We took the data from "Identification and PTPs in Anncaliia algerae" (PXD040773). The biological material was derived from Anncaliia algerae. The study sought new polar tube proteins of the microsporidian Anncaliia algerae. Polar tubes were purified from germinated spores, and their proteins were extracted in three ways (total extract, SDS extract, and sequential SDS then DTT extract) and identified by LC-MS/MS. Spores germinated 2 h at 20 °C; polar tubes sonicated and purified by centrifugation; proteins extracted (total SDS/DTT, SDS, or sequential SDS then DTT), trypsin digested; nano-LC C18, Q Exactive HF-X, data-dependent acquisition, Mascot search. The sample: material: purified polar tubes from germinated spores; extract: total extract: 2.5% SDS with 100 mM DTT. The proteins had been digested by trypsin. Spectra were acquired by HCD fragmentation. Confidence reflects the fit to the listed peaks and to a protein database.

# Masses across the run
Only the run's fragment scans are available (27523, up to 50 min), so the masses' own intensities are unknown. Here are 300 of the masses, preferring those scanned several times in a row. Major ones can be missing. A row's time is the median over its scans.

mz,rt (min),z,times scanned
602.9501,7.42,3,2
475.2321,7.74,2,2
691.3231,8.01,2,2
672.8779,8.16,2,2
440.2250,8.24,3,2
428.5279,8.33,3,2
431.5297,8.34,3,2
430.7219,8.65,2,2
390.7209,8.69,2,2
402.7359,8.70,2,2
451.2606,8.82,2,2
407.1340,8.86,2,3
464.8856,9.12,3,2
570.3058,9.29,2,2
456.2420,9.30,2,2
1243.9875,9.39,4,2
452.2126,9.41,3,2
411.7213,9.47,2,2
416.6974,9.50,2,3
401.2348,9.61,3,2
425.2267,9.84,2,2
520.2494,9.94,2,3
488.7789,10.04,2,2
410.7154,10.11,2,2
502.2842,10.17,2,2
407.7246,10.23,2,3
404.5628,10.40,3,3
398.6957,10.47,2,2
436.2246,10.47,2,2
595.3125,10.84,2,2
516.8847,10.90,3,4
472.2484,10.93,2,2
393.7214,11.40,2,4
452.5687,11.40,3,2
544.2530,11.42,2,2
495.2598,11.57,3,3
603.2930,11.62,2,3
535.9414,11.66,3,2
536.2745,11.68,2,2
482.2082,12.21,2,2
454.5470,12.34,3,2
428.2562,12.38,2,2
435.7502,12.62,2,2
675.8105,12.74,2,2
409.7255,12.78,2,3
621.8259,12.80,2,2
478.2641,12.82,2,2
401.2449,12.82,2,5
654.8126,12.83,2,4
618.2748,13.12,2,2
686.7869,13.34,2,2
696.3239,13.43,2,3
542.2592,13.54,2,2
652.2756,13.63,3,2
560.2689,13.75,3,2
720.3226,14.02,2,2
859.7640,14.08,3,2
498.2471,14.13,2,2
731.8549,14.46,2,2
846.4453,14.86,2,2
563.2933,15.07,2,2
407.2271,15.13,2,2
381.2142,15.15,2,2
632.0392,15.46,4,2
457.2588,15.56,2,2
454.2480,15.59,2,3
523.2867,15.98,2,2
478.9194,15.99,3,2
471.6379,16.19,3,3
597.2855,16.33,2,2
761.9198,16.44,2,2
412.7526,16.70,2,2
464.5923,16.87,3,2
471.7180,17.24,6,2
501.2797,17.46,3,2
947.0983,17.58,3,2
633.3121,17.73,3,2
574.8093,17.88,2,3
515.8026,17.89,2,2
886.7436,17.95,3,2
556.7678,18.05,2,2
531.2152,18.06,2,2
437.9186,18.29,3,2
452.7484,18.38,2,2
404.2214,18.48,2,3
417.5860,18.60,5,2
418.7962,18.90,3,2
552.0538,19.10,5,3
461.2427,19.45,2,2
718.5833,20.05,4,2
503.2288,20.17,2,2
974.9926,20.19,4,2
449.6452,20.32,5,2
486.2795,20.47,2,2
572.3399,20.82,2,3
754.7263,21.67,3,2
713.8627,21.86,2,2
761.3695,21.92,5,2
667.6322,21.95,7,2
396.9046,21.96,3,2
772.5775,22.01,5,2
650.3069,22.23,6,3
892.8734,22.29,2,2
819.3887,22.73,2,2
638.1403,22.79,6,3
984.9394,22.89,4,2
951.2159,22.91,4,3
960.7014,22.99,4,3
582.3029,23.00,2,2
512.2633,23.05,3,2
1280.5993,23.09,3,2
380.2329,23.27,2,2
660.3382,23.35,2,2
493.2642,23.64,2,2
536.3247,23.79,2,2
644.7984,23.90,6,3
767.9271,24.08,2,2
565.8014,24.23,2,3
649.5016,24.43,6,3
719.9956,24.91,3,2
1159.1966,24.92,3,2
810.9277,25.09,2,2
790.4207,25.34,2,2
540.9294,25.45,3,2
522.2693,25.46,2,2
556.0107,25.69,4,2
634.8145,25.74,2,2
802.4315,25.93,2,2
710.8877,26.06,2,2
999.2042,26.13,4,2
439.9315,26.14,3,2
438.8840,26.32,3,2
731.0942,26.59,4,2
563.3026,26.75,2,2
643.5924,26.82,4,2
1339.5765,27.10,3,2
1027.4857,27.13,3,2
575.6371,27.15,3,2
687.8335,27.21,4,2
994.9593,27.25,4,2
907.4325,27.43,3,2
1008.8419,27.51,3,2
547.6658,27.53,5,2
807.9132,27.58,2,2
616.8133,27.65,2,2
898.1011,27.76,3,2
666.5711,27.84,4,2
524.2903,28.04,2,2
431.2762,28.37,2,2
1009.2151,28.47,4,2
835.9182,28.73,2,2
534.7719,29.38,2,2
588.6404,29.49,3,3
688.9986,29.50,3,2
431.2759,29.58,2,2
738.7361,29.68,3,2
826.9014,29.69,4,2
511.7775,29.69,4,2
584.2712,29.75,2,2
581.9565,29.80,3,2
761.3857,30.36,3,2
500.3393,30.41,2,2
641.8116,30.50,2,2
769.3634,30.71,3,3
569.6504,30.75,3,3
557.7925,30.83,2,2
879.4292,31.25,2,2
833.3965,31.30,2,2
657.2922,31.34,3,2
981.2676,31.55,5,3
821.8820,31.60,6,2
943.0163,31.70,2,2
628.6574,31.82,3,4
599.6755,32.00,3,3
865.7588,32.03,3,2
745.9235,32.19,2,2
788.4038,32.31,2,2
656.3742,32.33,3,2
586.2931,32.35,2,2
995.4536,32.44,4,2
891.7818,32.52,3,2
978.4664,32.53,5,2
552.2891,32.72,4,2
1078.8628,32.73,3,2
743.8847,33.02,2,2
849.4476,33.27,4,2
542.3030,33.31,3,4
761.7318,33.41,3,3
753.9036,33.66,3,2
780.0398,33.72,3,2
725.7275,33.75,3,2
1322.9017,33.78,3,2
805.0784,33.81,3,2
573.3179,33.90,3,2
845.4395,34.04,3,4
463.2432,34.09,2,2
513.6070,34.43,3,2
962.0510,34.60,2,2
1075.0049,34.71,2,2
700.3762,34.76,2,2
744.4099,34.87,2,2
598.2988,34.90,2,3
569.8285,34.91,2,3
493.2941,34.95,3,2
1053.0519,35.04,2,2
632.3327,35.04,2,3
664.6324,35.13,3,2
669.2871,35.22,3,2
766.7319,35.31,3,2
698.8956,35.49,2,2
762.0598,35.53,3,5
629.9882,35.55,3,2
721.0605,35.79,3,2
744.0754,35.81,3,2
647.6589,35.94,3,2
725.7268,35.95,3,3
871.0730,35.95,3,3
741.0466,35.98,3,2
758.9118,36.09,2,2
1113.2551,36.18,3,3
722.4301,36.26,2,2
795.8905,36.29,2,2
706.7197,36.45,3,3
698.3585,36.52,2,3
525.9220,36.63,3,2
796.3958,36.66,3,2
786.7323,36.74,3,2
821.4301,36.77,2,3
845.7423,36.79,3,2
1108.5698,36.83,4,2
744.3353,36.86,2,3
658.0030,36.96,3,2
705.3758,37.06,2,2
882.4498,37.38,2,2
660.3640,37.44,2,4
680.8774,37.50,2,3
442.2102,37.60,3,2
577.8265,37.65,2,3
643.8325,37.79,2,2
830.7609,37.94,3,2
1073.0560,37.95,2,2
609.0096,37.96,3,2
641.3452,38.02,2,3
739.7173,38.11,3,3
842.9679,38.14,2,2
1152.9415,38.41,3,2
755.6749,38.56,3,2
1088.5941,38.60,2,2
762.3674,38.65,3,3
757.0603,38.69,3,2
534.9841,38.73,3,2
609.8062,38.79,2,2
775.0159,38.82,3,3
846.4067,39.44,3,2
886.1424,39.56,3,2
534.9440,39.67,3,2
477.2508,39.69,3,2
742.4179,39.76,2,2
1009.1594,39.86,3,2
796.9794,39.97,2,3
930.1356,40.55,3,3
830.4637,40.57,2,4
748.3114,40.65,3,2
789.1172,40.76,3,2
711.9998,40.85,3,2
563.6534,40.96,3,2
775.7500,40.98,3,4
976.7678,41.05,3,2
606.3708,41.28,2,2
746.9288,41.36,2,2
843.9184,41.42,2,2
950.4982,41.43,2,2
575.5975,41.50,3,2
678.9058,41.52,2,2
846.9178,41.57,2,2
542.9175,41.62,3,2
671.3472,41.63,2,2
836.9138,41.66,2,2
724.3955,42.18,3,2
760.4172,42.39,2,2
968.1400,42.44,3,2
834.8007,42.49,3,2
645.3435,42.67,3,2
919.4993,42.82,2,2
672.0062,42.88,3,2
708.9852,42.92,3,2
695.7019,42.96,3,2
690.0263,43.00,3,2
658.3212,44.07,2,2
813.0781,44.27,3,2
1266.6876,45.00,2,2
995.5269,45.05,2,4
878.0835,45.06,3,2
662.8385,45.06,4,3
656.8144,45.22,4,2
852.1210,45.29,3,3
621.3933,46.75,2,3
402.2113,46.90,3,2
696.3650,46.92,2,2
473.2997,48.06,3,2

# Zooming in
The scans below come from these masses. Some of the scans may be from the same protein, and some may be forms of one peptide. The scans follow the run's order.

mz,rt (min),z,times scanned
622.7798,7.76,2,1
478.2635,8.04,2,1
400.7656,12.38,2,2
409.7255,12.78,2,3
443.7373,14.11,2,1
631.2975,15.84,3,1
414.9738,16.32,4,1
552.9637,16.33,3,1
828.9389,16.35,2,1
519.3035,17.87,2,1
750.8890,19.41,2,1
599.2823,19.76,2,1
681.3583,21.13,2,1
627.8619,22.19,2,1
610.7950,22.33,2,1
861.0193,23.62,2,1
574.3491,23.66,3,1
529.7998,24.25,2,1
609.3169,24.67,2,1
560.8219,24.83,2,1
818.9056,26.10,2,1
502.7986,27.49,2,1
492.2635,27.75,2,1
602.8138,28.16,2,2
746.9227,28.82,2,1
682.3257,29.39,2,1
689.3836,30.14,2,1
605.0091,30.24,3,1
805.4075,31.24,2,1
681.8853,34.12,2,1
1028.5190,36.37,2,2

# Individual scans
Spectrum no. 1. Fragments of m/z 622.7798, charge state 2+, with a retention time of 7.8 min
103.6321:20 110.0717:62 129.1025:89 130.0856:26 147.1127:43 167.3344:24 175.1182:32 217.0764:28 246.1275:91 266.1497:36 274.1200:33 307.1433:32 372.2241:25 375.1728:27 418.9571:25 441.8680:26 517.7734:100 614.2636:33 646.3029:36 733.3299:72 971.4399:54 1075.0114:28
Assigned peaks:
- Imm-H, 110.07
- y1-H2O, 129.10
- y1-NH3, 130.09
- y1, 147.11
- a2, 246.13
- b2, 274.12
- y4, 372.22
- b3, 375.17
- p-NH3²⁺, 614.26
- y7, 646.30
- y8, 733.33
- y10, 971.44
Sequences that fit: {"C[+57.0215]LTHSGC[+57.0215]GPGAK": "confident, 99%"}
From: Uncharacterized protein (H312_01102, A0A059F3G4)

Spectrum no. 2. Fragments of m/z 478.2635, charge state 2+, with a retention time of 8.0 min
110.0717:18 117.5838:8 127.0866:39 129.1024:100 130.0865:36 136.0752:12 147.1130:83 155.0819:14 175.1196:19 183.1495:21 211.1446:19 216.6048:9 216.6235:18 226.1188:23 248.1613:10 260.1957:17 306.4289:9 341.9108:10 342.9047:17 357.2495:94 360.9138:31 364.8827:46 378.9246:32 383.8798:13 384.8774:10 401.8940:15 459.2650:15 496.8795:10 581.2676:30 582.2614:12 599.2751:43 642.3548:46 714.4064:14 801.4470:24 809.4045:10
Assigned peaks:
- a2, 127.09
- y1-H2O, 129.10
- y1-NH3, 130.09
- y1, 147.11
- b2, 155.08
- PL-CO internal, 183.15
- PL internal, 211.14
- y2, 260.20
- y3, 357.25
- b6-H2O, 581.27
- b6-NH3, 582.26
- b6, 599.28
- y6, 714.41
- y7, 801.45
- b8, 809.40
Sequences that fit: {"GPSNKDPLK": "confident, 99%"}
From: Ribosomal protein L31e (H312_03383, A0A059EWE0)

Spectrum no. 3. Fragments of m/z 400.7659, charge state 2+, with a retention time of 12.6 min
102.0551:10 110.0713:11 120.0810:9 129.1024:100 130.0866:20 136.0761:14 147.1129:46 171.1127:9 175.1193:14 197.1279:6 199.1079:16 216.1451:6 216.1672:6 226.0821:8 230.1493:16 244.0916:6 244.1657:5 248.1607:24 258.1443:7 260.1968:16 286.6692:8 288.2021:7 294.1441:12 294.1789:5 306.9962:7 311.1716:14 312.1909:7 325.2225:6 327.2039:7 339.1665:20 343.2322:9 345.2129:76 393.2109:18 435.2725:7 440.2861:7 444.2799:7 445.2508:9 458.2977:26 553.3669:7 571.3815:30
Assigned peaks:
- y1-H2O, 129.10
- y1-NH3, 130.09
- y1, 147.11
- b2, 230.15
- y2, 260.20
- LPT-H2O internal, 294.18
- LPT internal, 312.19
- b3-H2O, 325.22
- b3, 343.23
- b4, 440.29
- y4, 458.30
- y5-H2O, 553.37
- y5, 571.38
Sequences that fit: {"TKLPTIK": "confident, 98%"}
From: Large ribosomal subunit protein eL19 domain-containing protein (H312_03540, A0A059EW13)

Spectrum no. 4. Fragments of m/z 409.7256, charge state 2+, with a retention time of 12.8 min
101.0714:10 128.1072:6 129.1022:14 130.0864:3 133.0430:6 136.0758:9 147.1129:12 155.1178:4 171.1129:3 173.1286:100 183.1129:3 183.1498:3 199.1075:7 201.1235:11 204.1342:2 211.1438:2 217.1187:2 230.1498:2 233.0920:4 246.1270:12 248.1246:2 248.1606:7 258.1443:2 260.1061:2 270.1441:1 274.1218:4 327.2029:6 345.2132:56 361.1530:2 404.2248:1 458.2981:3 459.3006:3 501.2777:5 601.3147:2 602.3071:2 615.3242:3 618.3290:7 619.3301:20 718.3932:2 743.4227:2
Assigned peaks:
- y1-H2O, 129.10
- y1-NH3, 130.09
- Imm-C(cam), 133.04
- y1, 147.11
- PT-CO internal, 171.11
- a2, 173.13
- b2-H2O, 183.11
- IP-CO internal, 183.15
- PT internal, 199.11
- b2, 201.12
- IP internal, 211.14
- y2-H2O, 230.15
- C[+57.0215]I-CO internal, 246.13
- y2, 248.16
- VC[+57.0215] internal, 260.11
- C[+57.0215]I internal, 274.12
- y3-H2O, 327.20
- y3, 345.21
- b3, 361.15
- y4, 458.30
- y5, 618.33
Sequences that fit: {"TVC[+57.0215]IPTK": "confident, 99%"}
From: Uncharacterized protein (H312_01102, A0A059F3G4)

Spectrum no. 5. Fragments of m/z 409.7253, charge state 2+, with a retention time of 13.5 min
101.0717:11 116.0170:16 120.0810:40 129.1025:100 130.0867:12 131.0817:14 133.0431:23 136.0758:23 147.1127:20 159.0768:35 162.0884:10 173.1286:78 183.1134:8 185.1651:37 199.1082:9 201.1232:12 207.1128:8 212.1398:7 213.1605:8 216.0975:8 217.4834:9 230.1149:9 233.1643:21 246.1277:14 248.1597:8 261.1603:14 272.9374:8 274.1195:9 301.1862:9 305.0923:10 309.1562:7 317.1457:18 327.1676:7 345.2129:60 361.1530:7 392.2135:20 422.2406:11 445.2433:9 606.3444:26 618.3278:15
Same precursor as scan 4. Recurring here: scan 4's b2, b3, y1, y2, y3 and y5.
Assigned peaks:
- y1-H2O, 129.10
- y1-NH3, 130.09
- Imm-C(cam), 133.04
- y1, 147.11
- a2, 173.13
- b2-H2O, 183.11
- b2, 201.12
- y2, 248.16
- y3, 345.21
- b3, 361.15
- y5, 618.33
Sequences that fit: {"TVC[+57.0215]IPTK": "confident, 98%"}
From: Uncharacterized protein (H312_01102, A0A059F3G4)

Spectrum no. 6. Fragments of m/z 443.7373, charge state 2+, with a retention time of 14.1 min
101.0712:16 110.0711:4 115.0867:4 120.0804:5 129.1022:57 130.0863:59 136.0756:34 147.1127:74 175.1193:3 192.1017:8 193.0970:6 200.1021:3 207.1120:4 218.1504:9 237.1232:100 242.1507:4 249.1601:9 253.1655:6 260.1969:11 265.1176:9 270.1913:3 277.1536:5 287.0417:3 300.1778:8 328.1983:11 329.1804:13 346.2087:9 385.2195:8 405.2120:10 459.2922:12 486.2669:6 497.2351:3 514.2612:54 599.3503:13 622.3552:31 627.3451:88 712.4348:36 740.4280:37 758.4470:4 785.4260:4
Assigned peaks:
- Imm-Q, 101.07
- y1-H2O, 129.10
- y1-NH3, 130.09
- Imm-Y, 136.08
- y1, 147.11
- QA internal, 200.10
- y2, 218.15
- a2, 237.12
- LQ internal, 242.15
- YL-CO internal, 249.16
- b2, 265.12
- YL internal, 277.15
- y3-H2O, 328.20
- y3-NH3, 329.18
- y3, 346.21
- YLQ internal, 405.21
- y4, 459.29
- y5, 622.36
- y6, 785.43
Sequences that fit: {"TYYLQAK": "confident, 99%"}
From: Large ribosomal subunit protein eL19 domain-containing protein (H312_03540, A0A059EW13)

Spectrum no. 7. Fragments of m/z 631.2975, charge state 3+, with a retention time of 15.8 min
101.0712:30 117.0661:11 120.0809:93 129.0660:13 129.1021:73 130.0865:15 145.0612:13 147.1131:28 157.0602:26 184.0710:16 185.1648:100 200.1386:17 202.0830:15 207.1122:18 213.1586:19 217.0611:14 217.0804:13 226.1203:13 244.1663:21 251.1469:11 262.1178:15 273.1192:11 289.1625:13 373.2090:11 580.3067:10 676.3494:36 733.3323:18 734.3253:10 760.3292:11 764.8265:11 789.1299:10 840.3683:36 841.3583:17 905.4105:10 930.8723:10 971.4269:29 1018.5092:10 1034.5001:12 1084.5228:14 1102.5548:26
Assigned peaks:
- Imm-Q, 101.07
- y1-H2O, 129.10
- y1-NH3, 130.09
- y1, 147.11
- a2, 185.16
- y2-H2O, 200.14
- b2, 213.16
- PGA internal, 226.12
- GSQ internal, 273.12
- y8, 733.33
- y16²⁺, 840.37
- y11, 1084.52
Sequences that fit: {"VIGSQYC[+57.0215]LTHSGC[+57.0215]GPGAK": "fairly confident, 90%"}
From: Uncharacterized protein (H312_01102, A0A059F3G4)

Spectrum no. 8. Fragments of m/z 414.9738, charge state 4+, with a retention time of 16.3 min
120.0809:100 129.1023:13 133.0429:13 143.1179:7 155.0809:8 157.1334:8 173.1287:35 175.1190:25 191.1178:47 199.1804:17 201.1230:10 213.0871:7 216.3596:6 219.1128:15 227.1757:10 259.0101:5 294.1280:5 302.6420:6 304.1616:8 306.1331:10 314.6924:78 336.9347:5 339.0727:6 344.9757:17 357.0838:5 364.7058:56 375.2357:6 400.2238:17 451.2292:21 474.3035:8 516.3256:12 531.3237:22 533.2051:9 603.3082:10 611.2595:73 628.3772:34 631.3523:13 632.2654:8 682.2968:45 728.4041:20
Assigned peaks:
- a1, 133.04
- y1, 175.12
- y6²⁺, 364.71
- y7²⁺, 400.22
- y4, 516.33
- b4, 533.21
- y5, 631.35
- b5, 632.27
- y6, 728.40
Sequences that fit: {"C[+57.0215]KDEVLLAPDVNKR": "confident, 99%"}
From: Ribosomal protein L31e (H312_03383, A0A059EWE0)

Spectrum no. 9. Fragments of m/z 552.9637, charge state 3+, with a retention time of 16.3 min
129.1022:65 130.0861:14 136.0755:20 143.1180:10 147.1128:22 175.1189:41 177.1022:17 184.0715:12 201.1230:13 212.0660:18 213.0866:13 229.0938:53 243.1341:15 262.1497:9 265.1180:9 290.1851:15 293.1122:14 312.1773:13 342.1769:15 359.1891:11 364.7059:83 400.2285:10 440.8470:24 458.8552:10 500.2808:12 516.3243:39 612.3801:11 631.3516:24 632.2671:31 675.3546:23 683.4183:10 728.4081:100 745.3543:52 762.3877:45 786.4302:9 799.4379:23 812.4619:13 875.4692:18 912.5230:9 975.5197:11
Same neutral mass as scan 8, in a different charge state and at about the same time. Recurring here: scan 8's b5, y1, y4, y5, y6, y6²⁺ and y7²⁺.
Assigned peaks:
- y1, 175.12
- PD internal, 213.09
- y6²⁺, 364.71
- y7²⁺, 400.23
- y4, 516.32
- y5, 631.35
- b5, 632.27
- y6, 728.41
- b6, 745.35
- y7, 799.44
- y8, 912.52
Sequences that fit: {"C[+57.0215]KDEVLLAPDVNKR": "confident, 98%"}
From: Ribosomal protein L31e (H312_03383, A0A059EWE0)

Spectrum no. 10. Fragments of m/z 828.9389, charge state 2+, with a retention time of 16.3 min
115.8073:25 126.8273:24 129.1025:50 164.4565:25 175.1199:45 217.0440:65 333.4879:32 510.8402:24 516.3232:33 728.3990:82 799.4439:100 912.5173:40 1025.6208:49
The same neutral mass as scan 8, at another charge and at about the same time. Recurring here: that scan's y1, y4 and y6.
Assigned peaks:
- y1, 175.12
- y4, 516.32
- y6, 728.40
- y7, 799.44
- y8, 912.52
- y9, 1025.62
Sequences that fit: {"C[+57.0215]KDEVLLAPDVNKR": "fairly confident, 90%"}
From: Ribosomal protein L31e (H312_03383, A0A059EWE0)

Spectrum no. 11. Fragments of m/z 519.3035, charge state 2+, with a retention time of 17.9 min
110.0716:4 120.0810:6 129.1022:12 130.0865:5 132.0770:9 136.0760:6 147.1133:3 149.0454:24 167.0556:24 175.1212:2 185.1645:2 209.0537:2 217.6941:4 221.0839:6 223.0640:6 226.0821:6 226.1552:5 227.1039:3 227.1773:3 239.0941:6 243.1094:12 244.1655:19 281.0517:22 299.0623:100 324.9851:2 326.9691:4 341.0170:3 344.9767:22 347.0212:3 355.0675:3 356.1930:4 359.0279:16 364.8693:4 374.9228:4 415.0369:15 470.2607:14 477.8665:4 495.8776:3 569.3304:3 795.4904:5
Assigned peaks:
- y1-H2O, 129.10
- y1-NH3, 130.09
- y1, 147.11
- b2-NH3, 226.08
- y2-H2O, 226.16
- b2, 243.11
- y2, 244.17
- b3, 356.19
- y4, 470.26
- y5, 569.33
- y7, 795.49
Sequences that fit: {"NQIIVPEPK": "confident, 99%"}
From: Lysine--tRNA ligase (H312_01264, A0A059F2Q1)

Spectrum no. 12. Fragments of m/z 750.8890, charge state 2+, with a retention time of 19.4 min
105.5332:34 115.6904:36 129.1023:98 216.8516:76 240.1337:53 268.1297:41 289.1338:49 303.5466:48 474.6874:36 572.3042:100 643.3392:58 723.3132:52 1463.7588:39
Assigned peaks:
- y1-H2O, 129.10
- b2, 289.13
- y5, 572.30
- y6, 643.34
Sequences that fit: {"C[+57.0215]KDEVLLAPDVNK": "fairly confident, 90%"}
From: Ribosomal protein L31e (H312_03383, A0A059EWE0)

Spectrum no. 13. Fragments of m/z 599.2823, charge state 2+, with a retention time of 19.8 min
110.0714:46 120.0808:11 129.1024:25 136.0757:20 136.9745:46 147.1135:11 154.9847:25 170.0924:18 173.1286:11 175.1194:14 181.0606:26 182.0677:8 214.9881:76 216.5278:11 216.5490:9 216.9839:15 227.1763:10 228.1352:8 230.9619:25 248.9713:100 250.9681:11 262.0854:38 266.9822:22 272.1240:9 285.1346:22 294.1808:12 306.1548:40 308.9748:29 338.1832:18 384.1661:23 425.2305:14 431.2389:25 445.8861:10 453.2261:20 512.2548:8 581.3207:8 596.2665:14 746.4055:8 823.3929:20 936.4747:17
Assigned peaks:
- Imm-Y, 136.08
- y1, 175.12
- b2, 262.09
- y2, 338.18
- y4, 596.27
- y6, 823.39
- y7, 936.47
Sequences that fit: {"NM[+15.9949]LNIEEYR": "confident, 99%"}
From: Large ribosomal subunit protein eL19 domain-containing protein (H312_03540, A0A059EW13)

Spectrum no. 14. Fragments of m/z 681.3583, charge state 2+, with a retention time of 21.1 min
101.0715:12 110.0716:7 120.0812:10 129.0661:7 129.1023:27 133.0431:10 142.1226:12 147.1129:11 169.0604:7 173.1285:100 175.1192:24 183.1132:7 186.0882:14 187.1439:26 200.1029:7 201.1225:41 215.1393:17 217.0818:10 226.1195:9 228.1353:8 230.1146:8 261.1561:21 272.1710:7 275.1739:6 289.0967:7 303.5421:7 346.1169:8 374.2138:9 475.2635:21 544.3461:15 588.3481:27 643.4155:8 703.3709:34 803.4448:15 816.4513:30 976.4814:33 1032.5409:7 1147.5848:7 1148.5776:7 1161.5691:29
Assigned peaks:
- Imm-Q, 101.07
- y1-H2O, 129.10
- Imm-C(cam), 133.04
- y1, 147.11
- a2, 187.14
- b2, 215.14
- y2, 261.16
- y5, 544.35
- y6, 643.42
- y7, 803.44
- y10, 1147.58
Sequences that fit: {"LTDTQC[+57.0215]VGLLNK": "confident, 99%"}
From: glutamine--tRNA ligase (H312_02431, A0A059EYP9)

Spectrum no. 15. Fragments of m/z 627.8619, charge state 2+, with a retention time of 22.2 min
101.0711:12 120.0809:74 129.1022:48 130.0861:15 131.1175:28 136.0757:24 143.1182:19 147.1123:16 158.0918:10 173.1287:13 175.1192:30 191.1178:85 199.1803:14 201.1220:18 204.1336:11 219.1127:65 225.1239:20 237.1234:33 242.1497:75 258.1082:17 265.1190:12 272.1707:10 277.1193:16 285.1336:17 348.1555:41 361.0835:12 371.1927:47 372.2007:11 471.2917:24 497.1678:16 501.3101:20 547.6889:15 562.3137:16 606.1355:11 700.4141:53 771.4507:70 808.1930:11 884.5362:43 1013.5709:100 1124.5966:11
Assigned peaks:
- Imm-Q, 101.07
- y1-NH3, 158.09
- y1, 175.12
- b2-NH3, 225.12
- b2, 242.15
- QE internal, 258.11
- b3, 371.19
- y5, 501.31
- y11-H2O²⁺, 562.31
- y7, 700.41
- y8, 771.45
- y9, 884.54
- y10, 1013.57
- y11-NH3, 1124.60
Sequences that fit: {"IQELAAQAAALR": "confident, 99%"}
From: Large ribosomal subunit protein eL19 domain-containing protein (H312_03540, A0A059EW13)

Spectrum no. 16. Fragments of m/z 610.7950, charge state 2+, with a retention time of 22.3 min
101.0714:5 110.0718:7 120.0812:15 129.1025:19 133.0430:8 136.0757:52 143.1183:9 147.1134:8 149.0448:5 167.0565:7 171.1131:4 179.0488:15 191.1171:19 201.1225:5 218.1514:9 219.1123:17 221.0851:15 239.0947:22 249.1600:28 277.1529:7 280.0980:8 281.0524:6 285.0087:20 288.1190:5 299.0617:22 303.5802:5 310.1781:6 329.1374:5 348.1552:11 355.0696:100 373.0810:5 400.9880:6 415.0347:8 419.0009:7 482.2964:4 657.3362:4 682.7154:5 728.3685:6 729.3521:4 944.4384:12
Assigned peaks:
- Imm-F, 120.08
- y1-H2O, 129.10
- Imm-Y, 136.08
- y1, 147.11
- a2, 249.16
- b2, 277.15
- SEA internal, 288.12
- y2, 310.18
- EAF internal, 348.16
- y5, 657.34
- y6, 728.37
- y8, 944.44
Sequences that fit: {"IYSEAFAEYK": "confident, 99%"}
From: HMG box domain-containing protein (H312_01134, A0A059F3B8)

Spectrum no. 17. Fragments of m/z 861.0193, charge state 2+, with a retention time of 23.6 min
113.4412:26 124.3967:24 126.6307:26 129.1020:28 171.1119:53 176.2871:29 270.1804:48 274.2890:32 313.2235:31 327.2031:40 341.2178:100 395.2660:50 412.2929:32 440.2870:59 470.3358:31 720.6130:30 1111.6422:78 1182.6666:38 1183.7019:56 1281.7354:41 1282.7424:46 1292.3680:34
Assigned peaks:
- y1-H2O, 129.10
- b2, 171.11
- VIG internal, 270.18
- a4, 313.22
- GVVA internal, 327.20
- b4, 341.22
- a5, 412.29
- b5, 440.29
- y4, 470.34
- y11, 1111.64
- y12, 1182.67
- y13, 1281.74
- y13+i, 1282.74
Sequences that fit: {"AVIGVVAGGGVNEKPILK": "fairly confident, 90%"}
From: Large ribosomal subunit protein uL2 C-terminal domain-containing protein (H312_00732, A0A059F3H0)

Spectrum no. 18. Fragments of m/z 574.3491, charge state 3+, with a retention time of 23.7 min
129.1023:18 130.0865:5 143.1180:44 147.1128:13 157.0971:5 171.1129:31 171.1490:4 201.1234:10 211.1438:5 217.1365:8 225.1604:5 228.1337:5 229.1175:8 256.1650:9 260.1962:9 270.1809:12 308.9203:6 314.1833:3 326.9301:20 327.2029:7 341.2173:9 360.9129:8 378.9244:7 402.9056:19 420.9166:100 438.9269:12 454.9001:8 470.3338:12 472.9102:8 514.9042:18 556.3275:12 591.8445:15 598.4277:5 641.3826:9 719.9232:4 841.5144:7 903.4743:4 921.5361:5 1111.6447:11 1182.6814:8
Same neutral mass as scan 17, in a different charge state and at about the same time. Recurring here: scan 17's b2, b4, y4, y11 and y12.
Assigned peaks:
- y1-H2O, 129.10
- y1-NH3, 130.09
- a2, 143.12
- y1, 147.11
- b2, 171.11
- VAG internal, 228.13
- GVV internal, 256.17
- y2, 260.20
- VIG internal, 270.18
- GVVA internal, 327.20
- b4, 341.22
- y4, 470.33
- y11²⁺, 556.33
- y12²⁺, 591.84
- y5, 598.43
- y13²⁺, 641.38
- y7, 841.51
- y11, 1111.64
- y12, 1182.68
Sequences that fit: {"AVIGVVAGGGVNEKPILK": "confident, 99%"}
From: Large ribosomal subunit protein uL2 C-terminal domain-containing protein (H312_00732, A0A059F3H0)

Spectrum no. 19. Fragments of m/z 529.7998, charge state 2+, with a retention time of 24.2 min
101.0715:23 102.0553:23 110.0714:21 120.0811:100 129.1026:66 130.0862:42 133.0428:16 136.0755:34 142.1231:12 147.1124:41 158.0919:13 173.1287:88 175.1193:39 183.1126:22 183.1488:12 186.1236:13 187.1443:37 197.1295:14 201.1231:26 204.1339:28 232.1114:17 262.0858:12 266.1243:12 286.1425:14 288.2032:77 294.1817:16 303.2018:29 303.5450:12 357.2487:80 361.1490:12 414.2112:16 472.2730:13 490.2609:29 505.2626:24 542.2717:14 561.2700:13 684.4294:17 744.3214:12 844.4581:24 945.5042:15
Assigned peaks:
- y1-H2O, 129.10
- y1-NH3, 130.09
- Imm-C(cam), 133.04
- y1, 147.11
- a2, 187.14
- b2-H2O, 197.13
- y3, 357.25
- y4, 472.27
- y6, 684.43
- y7, 844.46
- y8, 945.50
Sequences that fit: {"ITC[+57.0215]VLDPIK": "confident, 99%"}
From: glutamine--tRNA ligase (H312_02431, A0A059EYP9)

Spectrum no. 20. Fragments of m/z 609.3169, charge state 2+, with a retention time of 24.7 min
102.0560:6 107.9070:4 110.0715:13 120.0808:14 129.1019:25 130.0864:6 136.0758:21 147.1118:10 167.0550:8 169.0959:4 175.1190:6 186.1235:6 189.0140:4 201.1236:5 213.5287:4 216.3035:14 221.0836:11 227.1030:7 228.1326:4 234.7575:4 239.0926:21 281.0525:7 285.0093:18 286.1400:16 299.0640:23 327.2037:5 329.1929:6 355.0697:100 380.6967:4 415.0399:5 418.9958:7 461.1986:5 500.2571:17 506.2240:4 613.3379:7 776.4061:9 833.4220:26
Assigned peaks:
- Imm-Y, 136.08
- y1, 175.12
- b3, 286.14
- y3, 329.19
- y5, 500.26
- y6, 613.34
- y7, 776.41
- y8, 833.42
Sequences that fit: {"GDIVGYIGNPGR": "confident, 99%"}
From: Lysine--tRNA ligase (H312_01264, A0A059F2Q1)

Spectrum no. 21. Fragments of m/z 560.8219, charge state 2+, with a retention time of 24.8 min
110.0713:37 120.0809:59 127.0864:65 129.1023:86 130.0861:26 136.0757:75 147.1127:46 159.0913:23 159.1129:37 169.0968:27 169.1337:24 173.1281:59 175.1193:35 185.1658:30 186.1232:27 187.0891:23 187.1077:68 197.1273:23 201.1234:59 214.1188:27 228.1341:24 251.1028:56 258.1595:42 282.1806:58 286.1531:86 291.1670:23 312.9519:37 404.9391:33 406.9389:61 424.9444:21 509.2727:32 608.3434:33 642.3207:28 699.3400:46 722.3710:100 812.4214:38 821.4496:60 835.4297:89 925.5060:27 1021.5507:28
Assigned peaks:
- Imm-F, 120.08
- y1-H2O, 129.10
- y1-NH3, 130.09
- y1, 147.11
- a2, 159.11
- b2-H2O, 169.10
- b2, 187.11
- b3-H2O, 282.18
- y4, 509.27
- y5, 608.34
- y6, 722.37
- y7, 821.45
- y9, 1021.55
Sequences that fit: {"VSLVNVNTFK": "confident, 99%"}
From: Ribosomal protein L31e (H312_03383, A0A059EWE0)

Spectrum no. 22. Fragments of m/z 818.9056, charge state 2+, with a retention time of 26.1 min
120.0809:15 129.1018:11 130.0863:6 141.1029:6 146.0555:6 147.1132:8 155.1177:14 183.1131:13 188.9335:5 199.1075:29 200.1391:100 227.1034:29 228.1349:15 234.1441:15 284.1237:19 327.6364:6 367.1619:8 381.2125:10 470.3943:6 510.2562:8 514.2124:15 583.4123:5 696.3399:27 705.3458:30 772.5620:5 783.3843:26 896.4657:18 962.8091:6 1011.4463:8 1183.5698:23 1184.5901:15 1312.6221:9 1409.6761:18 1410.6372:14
Assigned peaks:
- Imm-F, 120.08
- y1-H2O, 129.10
- y1-NH3, 130.09
- y1, 147.11
- PE-CO internal, 199.11
- a2, 200.14
- PE internal, 227.10
- b2, 228.13
- y2, 234.14
- PEG internal, 284.12
- y3, 381.21
- y4, 510.26
- PEGTE internal, 514.21
- y13-H2O²⁺, 696.34
- y13²⁺, 705.35
- y7, 783.38
- y8, 896.47
- b10-NH3, 1011.45
- y11, 1183.57
- y12, 1312.62
- y13, 1409.68
Sequences that fit: {"NIPEGTEISSVEFSK": "confident, 99%"}
From: Large ribosomal subunit protein uL2 C-terminal domain-containing protein (H312_00732, A0A059F3H0)

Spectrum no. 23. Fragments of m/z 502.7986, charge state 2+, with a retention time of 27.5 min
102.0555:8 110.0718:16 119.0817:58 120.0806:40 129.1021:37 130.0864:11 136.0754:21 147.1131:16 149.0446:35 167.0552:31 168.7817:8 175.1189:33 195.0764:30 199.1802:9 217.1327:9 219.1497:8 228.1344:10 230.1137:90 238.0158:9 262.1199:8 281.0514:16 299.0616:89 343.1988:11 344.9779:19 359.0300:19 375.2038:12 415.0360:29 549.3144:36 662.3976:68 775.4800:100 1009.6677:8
Assigned peaks:
- Imm-F, 120.08
- y1, 175.12
- IN internal, 228.13
- b2, 230.11
- NF internal, 262.12
- b3, 343.20
- INF internal, 375.20
- y4, 549.31
- y5, 662.40
- y6, 775.48
Sequences that fit: {"TQIINFIR": "confident, 98%"}
From: Lysine--tRNA ligase (H312_01264, A0A059F2Q1)

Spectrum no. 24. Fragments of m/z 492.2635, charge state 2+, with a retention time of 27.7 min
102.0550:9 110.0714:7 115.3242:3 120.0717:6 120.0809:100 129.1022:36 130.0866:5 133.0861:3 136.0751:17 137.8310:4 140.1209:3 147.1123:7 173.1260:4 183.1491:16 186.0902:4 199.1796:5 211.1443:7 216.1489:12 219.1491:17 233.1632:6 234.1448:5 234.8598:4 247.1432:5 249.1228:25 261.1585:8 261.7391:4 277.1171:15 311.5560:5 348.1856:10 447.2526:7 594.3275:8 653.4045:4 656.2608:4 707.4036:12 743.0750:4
Assigned peaks:
- Imm-E, 102.06
- Imm-F, 120.08
- y1-H2O, 129.10
- y1-NH3, 130.09
- y1, 147.11
- FV-CO internal, 219.15
- LF-CO internal, 233.16
- y2, 234.14
- FV internal, 247.14
- a2, 249.12
- LF internal, 261.16
- b2, 277.12
- y3, 348.19
- y4, 447.25
- y5, 594.33
- y6, 707.40
Sequences that fit: {"FELFVNSK": "confident, 99%"}
From: Lysine--tRNA ligase (H312_01264, A0A059F2Q1)

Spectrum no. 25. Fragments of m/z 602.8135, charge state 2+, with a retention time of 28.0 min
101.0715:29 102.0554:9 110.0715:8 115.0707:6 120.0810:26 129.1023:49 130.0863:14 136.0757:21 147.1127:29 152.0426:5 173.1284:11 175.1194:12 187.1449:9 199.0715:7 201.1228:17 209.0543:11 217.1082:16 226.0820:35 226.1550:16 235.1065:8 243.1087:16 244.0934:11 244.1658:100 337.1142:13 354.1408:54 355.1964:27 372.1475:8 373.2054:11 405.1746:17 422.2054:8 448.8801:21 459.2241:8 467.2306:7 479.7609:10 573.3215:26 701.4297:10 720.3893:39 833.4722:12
Assigned peaks:
- Imm-Q, 101.07
- a1, 102.06
- Imm-F, 120.08
- y1-H2O, 129.10
- y1-NH3, 130.09
- y1, 147.11
- SI-CO internal, 173.13
- SI internal, 201.12
- b2-H2O, 226.08
- y2-H2O, 226.16
- FS internal, 235.11
- NQ internal, 243.11
- b2, 244.09
- y2, 244.17
- b3-H2O, 354.14
- y3-H2O, 355.20
- b3, 372.15
- y3, 373.21
- b4-H2O, 467.23
- y5, 573.32
- y6, 720.39
- y7, 833.47
Sequences that fit: {"ENQLFSIEPK": "confident, 99%"}
From: Uncharacterized protein (H312_01102, A0A059F3G4)

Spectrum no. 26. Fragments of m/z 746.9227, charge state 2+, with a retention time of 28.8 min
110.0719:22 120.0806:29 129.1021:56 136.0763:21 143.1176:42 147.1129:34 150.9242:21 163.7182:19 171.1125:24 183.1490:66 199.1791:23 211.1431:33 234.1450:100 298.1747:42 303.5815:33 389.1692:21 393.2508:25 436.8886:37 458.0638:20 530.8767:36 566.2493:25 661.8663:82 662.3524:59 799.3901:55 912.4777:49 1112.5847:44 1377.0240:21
Assigned peaks:
- Imm-H, 110.07
- y1-H2O, 129.10
- a2, 143.12
- y1, 147.11
- b2, 171.11
- PL-CO internal, 183.15
- PL internal, 211.14
- y2, 234.15
- PLS internal, 298.17
- y12²⁺, 661.87
- y7, 799.39
- y8, 912.48
- y10, 1112.58
Sequences that fit: {"VAPLSIIHAEIDSK": "fairly confident, 90%"}
From: Large ribosomal subunit protein uL2 C-terminal domain-containing protein (H312_00732, A0A059F3H0)

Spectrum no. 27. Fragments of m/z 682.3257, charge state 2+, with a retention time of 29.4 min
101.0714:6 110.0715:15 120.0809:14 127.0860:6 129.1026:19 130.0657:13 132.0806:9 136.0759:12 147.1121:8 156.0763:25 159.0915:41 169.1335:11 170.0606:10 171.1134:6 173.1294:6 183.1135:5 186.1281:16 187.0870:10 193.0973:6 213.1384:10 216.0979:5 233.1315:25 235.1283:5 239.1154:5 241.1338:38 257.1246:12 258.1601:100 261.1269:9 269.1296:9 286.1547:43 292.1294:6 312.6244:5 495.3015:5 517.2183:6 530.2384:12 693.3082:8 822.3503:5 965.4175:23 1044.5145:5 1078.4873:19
Assigned peaks:
- Imm-Q, 101.07
- Imm-H, 110.07
- Imm-Y, 136.08
- y1, 156.08
- Imm-W, 159.09
- IG internal, 171.11
- SQ internal, 216.10
- y2-H2O, 239.12
- y2, 257.12
- a2, 258.16
- b2, 286.15
- QY internal, 292.13
- y4, 530.24
- y5, 693.31
- y8, 965.42
- y9, 1078.49
Sequences that fit: {"WVIGSQYC[+57.0215]LTH": "confident, 99%"}
From: Uncharacterized protein (H312_01102, A0A059F3G4)

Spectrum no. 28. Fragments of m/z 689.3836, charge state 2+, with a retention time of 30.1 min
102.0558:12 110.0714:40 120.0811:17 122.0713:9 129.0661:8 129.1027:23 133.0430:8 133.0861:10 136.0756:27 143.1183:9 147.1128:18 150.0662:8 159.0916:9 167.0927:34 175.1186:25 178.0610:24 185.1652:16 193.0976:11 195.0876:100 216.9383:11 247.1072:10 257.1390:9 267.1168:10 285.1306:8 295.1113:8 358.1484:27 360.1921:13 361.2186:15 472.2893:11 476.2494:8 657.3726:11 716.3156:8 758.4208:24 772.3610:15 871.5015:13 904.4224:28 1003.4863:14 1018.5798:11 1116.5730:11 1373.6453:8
Assigned peaks:
- Imm-F, 120.08
- y1, 175.12
- a2, 185.17
- b3, 360.19
- y4, 472.29
- FLTN internal, 476.25
- y6, 657.37
- y7, 758.42
- y8, 871.50
- y9, 1018.58
Sequences that fit: {"LVM[+15.9949]FLTNAPSIR": "confident, 99%"}
From: Lysine--tRNA ligase (H312_01264, A0A059F2Q1)

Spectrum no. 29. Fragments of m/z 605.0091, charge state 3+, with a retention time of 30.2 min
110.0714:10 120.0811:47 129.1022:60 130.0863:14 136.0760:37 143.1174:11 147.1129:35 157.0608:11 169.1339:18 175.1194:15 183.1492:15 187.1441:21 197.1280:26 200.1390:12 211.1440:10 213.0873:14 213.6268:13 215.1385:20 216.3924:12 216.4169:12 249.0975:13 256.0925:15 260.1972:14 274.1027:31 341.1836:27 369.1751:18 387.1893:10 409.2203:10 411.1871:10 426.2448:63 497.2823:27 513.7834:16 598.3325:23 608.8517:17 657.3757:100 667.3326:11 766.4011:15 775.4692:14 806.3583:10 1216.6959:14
Assigned peaks:
- Imm-F, 120.08
- y1-H2O, 129.10
- y1-NH3, 130.09
- y1, 147.11
- IP-CO internal, 183.15
- y3²⁺, 187.14
- TI-H2O internal, 197.13
- IP internal, 211.14
- TI internal, 215.14
- b3-H2O, 256.09
- y2, 260.20
- b3, 274.10
- DKP internal, 341.18
- b4-H2O, 369.18
- b4, 387.19
- PPTD internal, 411.19
- y11²⁺, 608.85
- y12²⁺, 657.38
- y7, 775.47
- y11, 1216.70
Sequences that fit: {"GDTIIPPTDKPFTGIIK": "confident, 99%"}
From: Large ribosomal subunit protein uL2 C-terminal domain-containing protein (H312_00732, A0A059F3H0)

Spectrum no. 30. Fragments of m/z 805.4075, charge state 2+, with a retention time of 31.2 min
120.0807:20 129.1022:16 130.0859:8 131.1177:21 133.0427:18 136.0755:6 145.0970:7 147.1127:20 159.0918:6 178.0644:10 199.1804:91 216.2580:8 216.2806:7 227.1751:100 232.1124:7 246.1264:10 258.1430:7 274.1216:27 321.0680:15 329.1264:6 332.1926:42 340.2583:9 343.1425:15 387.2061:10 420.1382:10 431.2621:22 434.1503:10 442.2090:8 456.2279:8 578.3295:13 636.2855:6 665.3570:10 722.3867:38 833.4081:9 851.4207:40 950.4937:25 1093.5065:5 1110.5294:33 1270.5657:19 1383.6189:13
Assigned peaks:
- Imm-F, 120.08
- y1-H2O, 129.10
- y1-NH3, 130.09
- Imm-C(cam), 133.04
- y1, 147.11
- a2, 199.18
- b2, 227.18
- LC[+57.0215]-CO internal, 246.13
- y2-NH3, 258.14
- LC[+57.0215] internal, 274.12
- C[+57.0215]C[+57.0215] internal, 321.07
- y3, 332.19
- b3, 340.26
- LLC[+57.0215] internal, 387.21
- C[+57.0215]C[+57.0215]V internal, 420.14
- y4, 431.26
- LC[+57.0215]C[+57.0215] internal, 434.15
- y5, 578.33
- y6, 665.36
- y7, 722.39
- y8-H2O, 833.41
- y8, 851.42
- y9, 950.49
- y10-NH3, 1093.51
- y10, 1110.53
- y11, 1270.57
- y12, 1383.62
Sequences that fit: {"ILLC[+57.0215]C[+57.0215]VEGSFVGQK": "confident, 99%"}
From: Large ribosomal subunit protein uL2 C-terminal domain-containing protein (H312_00732, A0A059F3H0)

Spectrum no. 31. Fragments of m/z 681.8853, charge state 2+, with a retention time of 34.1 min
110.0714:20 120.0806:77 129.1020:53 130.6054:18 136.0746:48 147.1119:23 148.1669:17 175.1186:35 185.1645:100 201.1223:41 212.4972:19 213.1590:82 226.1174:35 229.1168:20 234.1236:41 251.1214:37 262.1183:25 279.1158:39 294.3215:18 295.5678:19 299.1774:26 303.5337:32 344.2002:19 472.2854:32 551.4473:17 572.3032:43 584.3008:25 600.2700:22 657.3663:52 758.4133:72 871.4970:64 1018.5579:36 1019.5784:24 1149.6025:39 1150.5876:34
Assigned peaks:
- Imm-F, 120.08
- y1, 175.12
- a2, 185.16
- SI internal, 201.12
- b2, 213.16
- MF-CO internal, 251.12
- MF internal, 279.12
- b3, 344.20
- y4, 472.29
- y6, 657.37
- y7, 758.41
- y8, 871.50
- y9, 1018.56
- y10, 1149.60
Sequences that fit: {"LVMFLTNAPSIR via the M+1 peak": "confident, 99%"}
From: Lysine--tRNA ligase (H312_01264, A0A059F2Q1)

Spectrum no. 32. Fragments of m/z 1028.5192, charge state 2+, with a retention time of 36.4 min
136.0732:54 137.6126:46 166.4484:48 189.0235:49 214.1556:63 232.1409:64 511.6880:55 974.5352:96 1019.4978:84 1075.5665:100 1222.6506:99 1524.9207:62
Assigned peaks:
- a2, 214.16
- y2, 232.14
- y9, 974.54
- p-H2O²⁺, 1019.50
- y10, 1075.57
- y11, 1222.65
Sequences that fit: {"QIEQTSFFTSEIVQSVGR": "tentative, 60%"}
From: Lysine--tRNA ligase (H312_01264, A0A059F2Q1), if the peptide is right

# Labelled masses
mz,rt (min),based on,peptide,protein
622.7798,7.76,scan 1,C[+57.0215]LTHSGC[+57.0215]GPGAK,Uncharacterized protein (A0A059F3G4)
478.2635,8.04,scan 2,GPSNKDPLK,Ribosomal protein L31e (A0A059EWE0)
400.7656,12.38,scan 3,TKLPTIK,Large ribosomal subunit protein eL19 domain-containing protein (A0A059EW13)
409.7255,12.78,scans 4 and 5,TVC[+57.0215]IPTK,Uncharacterized protein (A0A059F3G4)
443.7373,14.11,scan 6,TYYLQAK,Large ribosomal subunit protein eL19 domain-containing protein (A0A059EW13)
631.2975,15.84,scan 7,VIGSQYC[+57.0215]LTHSGC[+57.0215]GPGAK,Uncharacterized protein (A0A059F3G4)
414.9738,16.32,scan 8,C[+57.0215]KDEVLLAPDVNKR,Ribosomal protein L31e (A0A059EWE0)
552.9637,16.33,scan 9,C[+57.0215]KDEVLLAPDVNKR,Ribosomal protein L31e (A0A059EWE0)
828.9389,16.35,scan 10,C[+57.0215]KDEVLLAPDVNKR,Ribosomal protein L31e (A0A059EWE0)
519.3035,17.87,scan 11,NQIIVPEPK,Lysine--tRNA ligase (A0A059F2Q1)
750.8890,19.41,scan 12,C[+57.0215]KDEVLLAPDVNK,Ribosomal protein L31e (A0A059EWE0)
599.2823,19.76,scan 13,NM[+15.9949]LNIEEYR,Large ribosomal subunit protein eL19 domain-containing protein (A0A059EW13)
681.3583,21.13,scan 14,LTDTQC[+57.0215]VGLLNK,glutamine--tRNA ligase (A0A059EYP9)
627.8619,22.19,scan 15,IQELAAQAAALR,Large ribosomal subunit protein eL19 domain-containing protein (A0A059EW13)
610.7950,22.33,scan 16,IYSEAFAEYK,HMG box domain-containing protein (A0A059F3B8)
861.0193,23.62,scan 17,AVIGVVAGGGVNEKPILK,Large ribosomal subunit protein uL2 C-terminal domain-containing protein (A0A059F3H0)
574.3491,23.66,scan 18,AVIGVVAGGGVNEKPILK,Large ribosomal subunit protein uL2 C-terminal domain-containing protein (A0A059F3H0)
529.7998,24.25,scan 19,ITC[+57.0215]VLDPIK,glutamine--tRNA ligase (A0A059EYP9)
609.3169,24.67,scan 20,GDIVGYIGNPGR,Lysine--tRNA ligase (A0A059F2Q1)
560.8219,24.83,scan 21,VSLVNVNTFK,Ribosomal protein L31e (A0A059EWE0)
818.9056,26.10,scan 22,NIPEGTEISSVEFSK,Large ribosomal subunit protein uL2 C-terminal domain-containing protein (A0A059F3H0)
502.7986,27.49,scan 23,TQIINFIR,Lysine--tRNA ligase (A0A059F2Q1)
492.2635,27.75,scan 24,FELFVNSK,Lysine--tRNA ligase (A0A059F2Q1)
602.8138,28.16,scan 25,ENQLFSIEPK,Uncharacterized protein (A0A059F3G4)
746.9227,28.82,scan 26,VAPLSIIHAEIDSK,Large ribosomal subunit protein uL2 C-terminal domain-containing protein (A0A059F3H0)
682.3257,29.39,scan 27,WVIGSQYC[+57.0215]LTH,Uncharacterized protein (A0A059F3G4)
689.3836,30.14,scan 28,LVM[+15.9949]FLTNAPSIR,Lysine--tRNA ligase (A0A059F2Q1)
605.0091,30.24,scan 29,GDTIIPPTDKPFTGIIK,Large ribosomal subunit protein uL2 C-terminal domain-containing protein (A0A059F3H0)
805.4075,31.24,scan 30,ILLC[+57.0215]C[+57.0215]VEGSFVGQK,Large ribosomal subunit protein uL2 C-terminal domain-containing protein (A0A059F3H0)
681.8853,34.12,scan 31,LVMFLTNAPSIR via the M+1 peak,Lysine--tRNA ligase (A0A059F2Q1)
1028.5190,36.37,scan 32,QIEQTSFFTSEIVQSVGR (uncertain),"Lysine--tRNA ligase (A0A059F2Q1), if the peptide is right"

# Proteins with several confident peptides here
- Scans 1, 4, 5, 7, 25 and 27: 5 peptides of Uncharacterized protein (H312_01102, A0A059F3G4). These scans cover residues 107-125, 136-145 and 208-214 of its 334 residues.
- Scans 2, 8, 9, 10, 12 and 21: 4 peptides of Ribosomal protein L31e (H312_03383, A0A059EWE0). These scans cover residues 48-61, 81-89 and 94-103 of its 112 residues.
- Scans 3, 6, 13 and 15: 4 peptides of Large ribosomal subunit protein eL19 domain-containing protein (H312_03540, A0A059EW13). These scans cover residues 2-8, 113-128 and 152-163 of its 166 residues.
- Scans 11, 20, 23, 24, 28 and 31: 5 peptides of Lysine--tRNA ligase (H312_01264, A0A059F2Q1). These scans cover residues 115-126, 184-191, 362-370, 418-425 and 486-497 of its 513 residues. Scan 32 may belong here too.
- Scans 14 and 19: 2 peptides of glutamine--tRNA ligase (H312_02431, A0A059EYP9). These scans cover residues 553-561 and 587-598 of its 710 residues.
- Scans 17, 18, 22, 26, 29 and 30: 5 peptides of Large ribosomal subunit protein uL2 C-terminal domain-containing protein (H312_00732, A0A059F3H0). These scans cover residues 24-40, 49-62, 66-79, 98-112 and 156-173 of its 247 residues.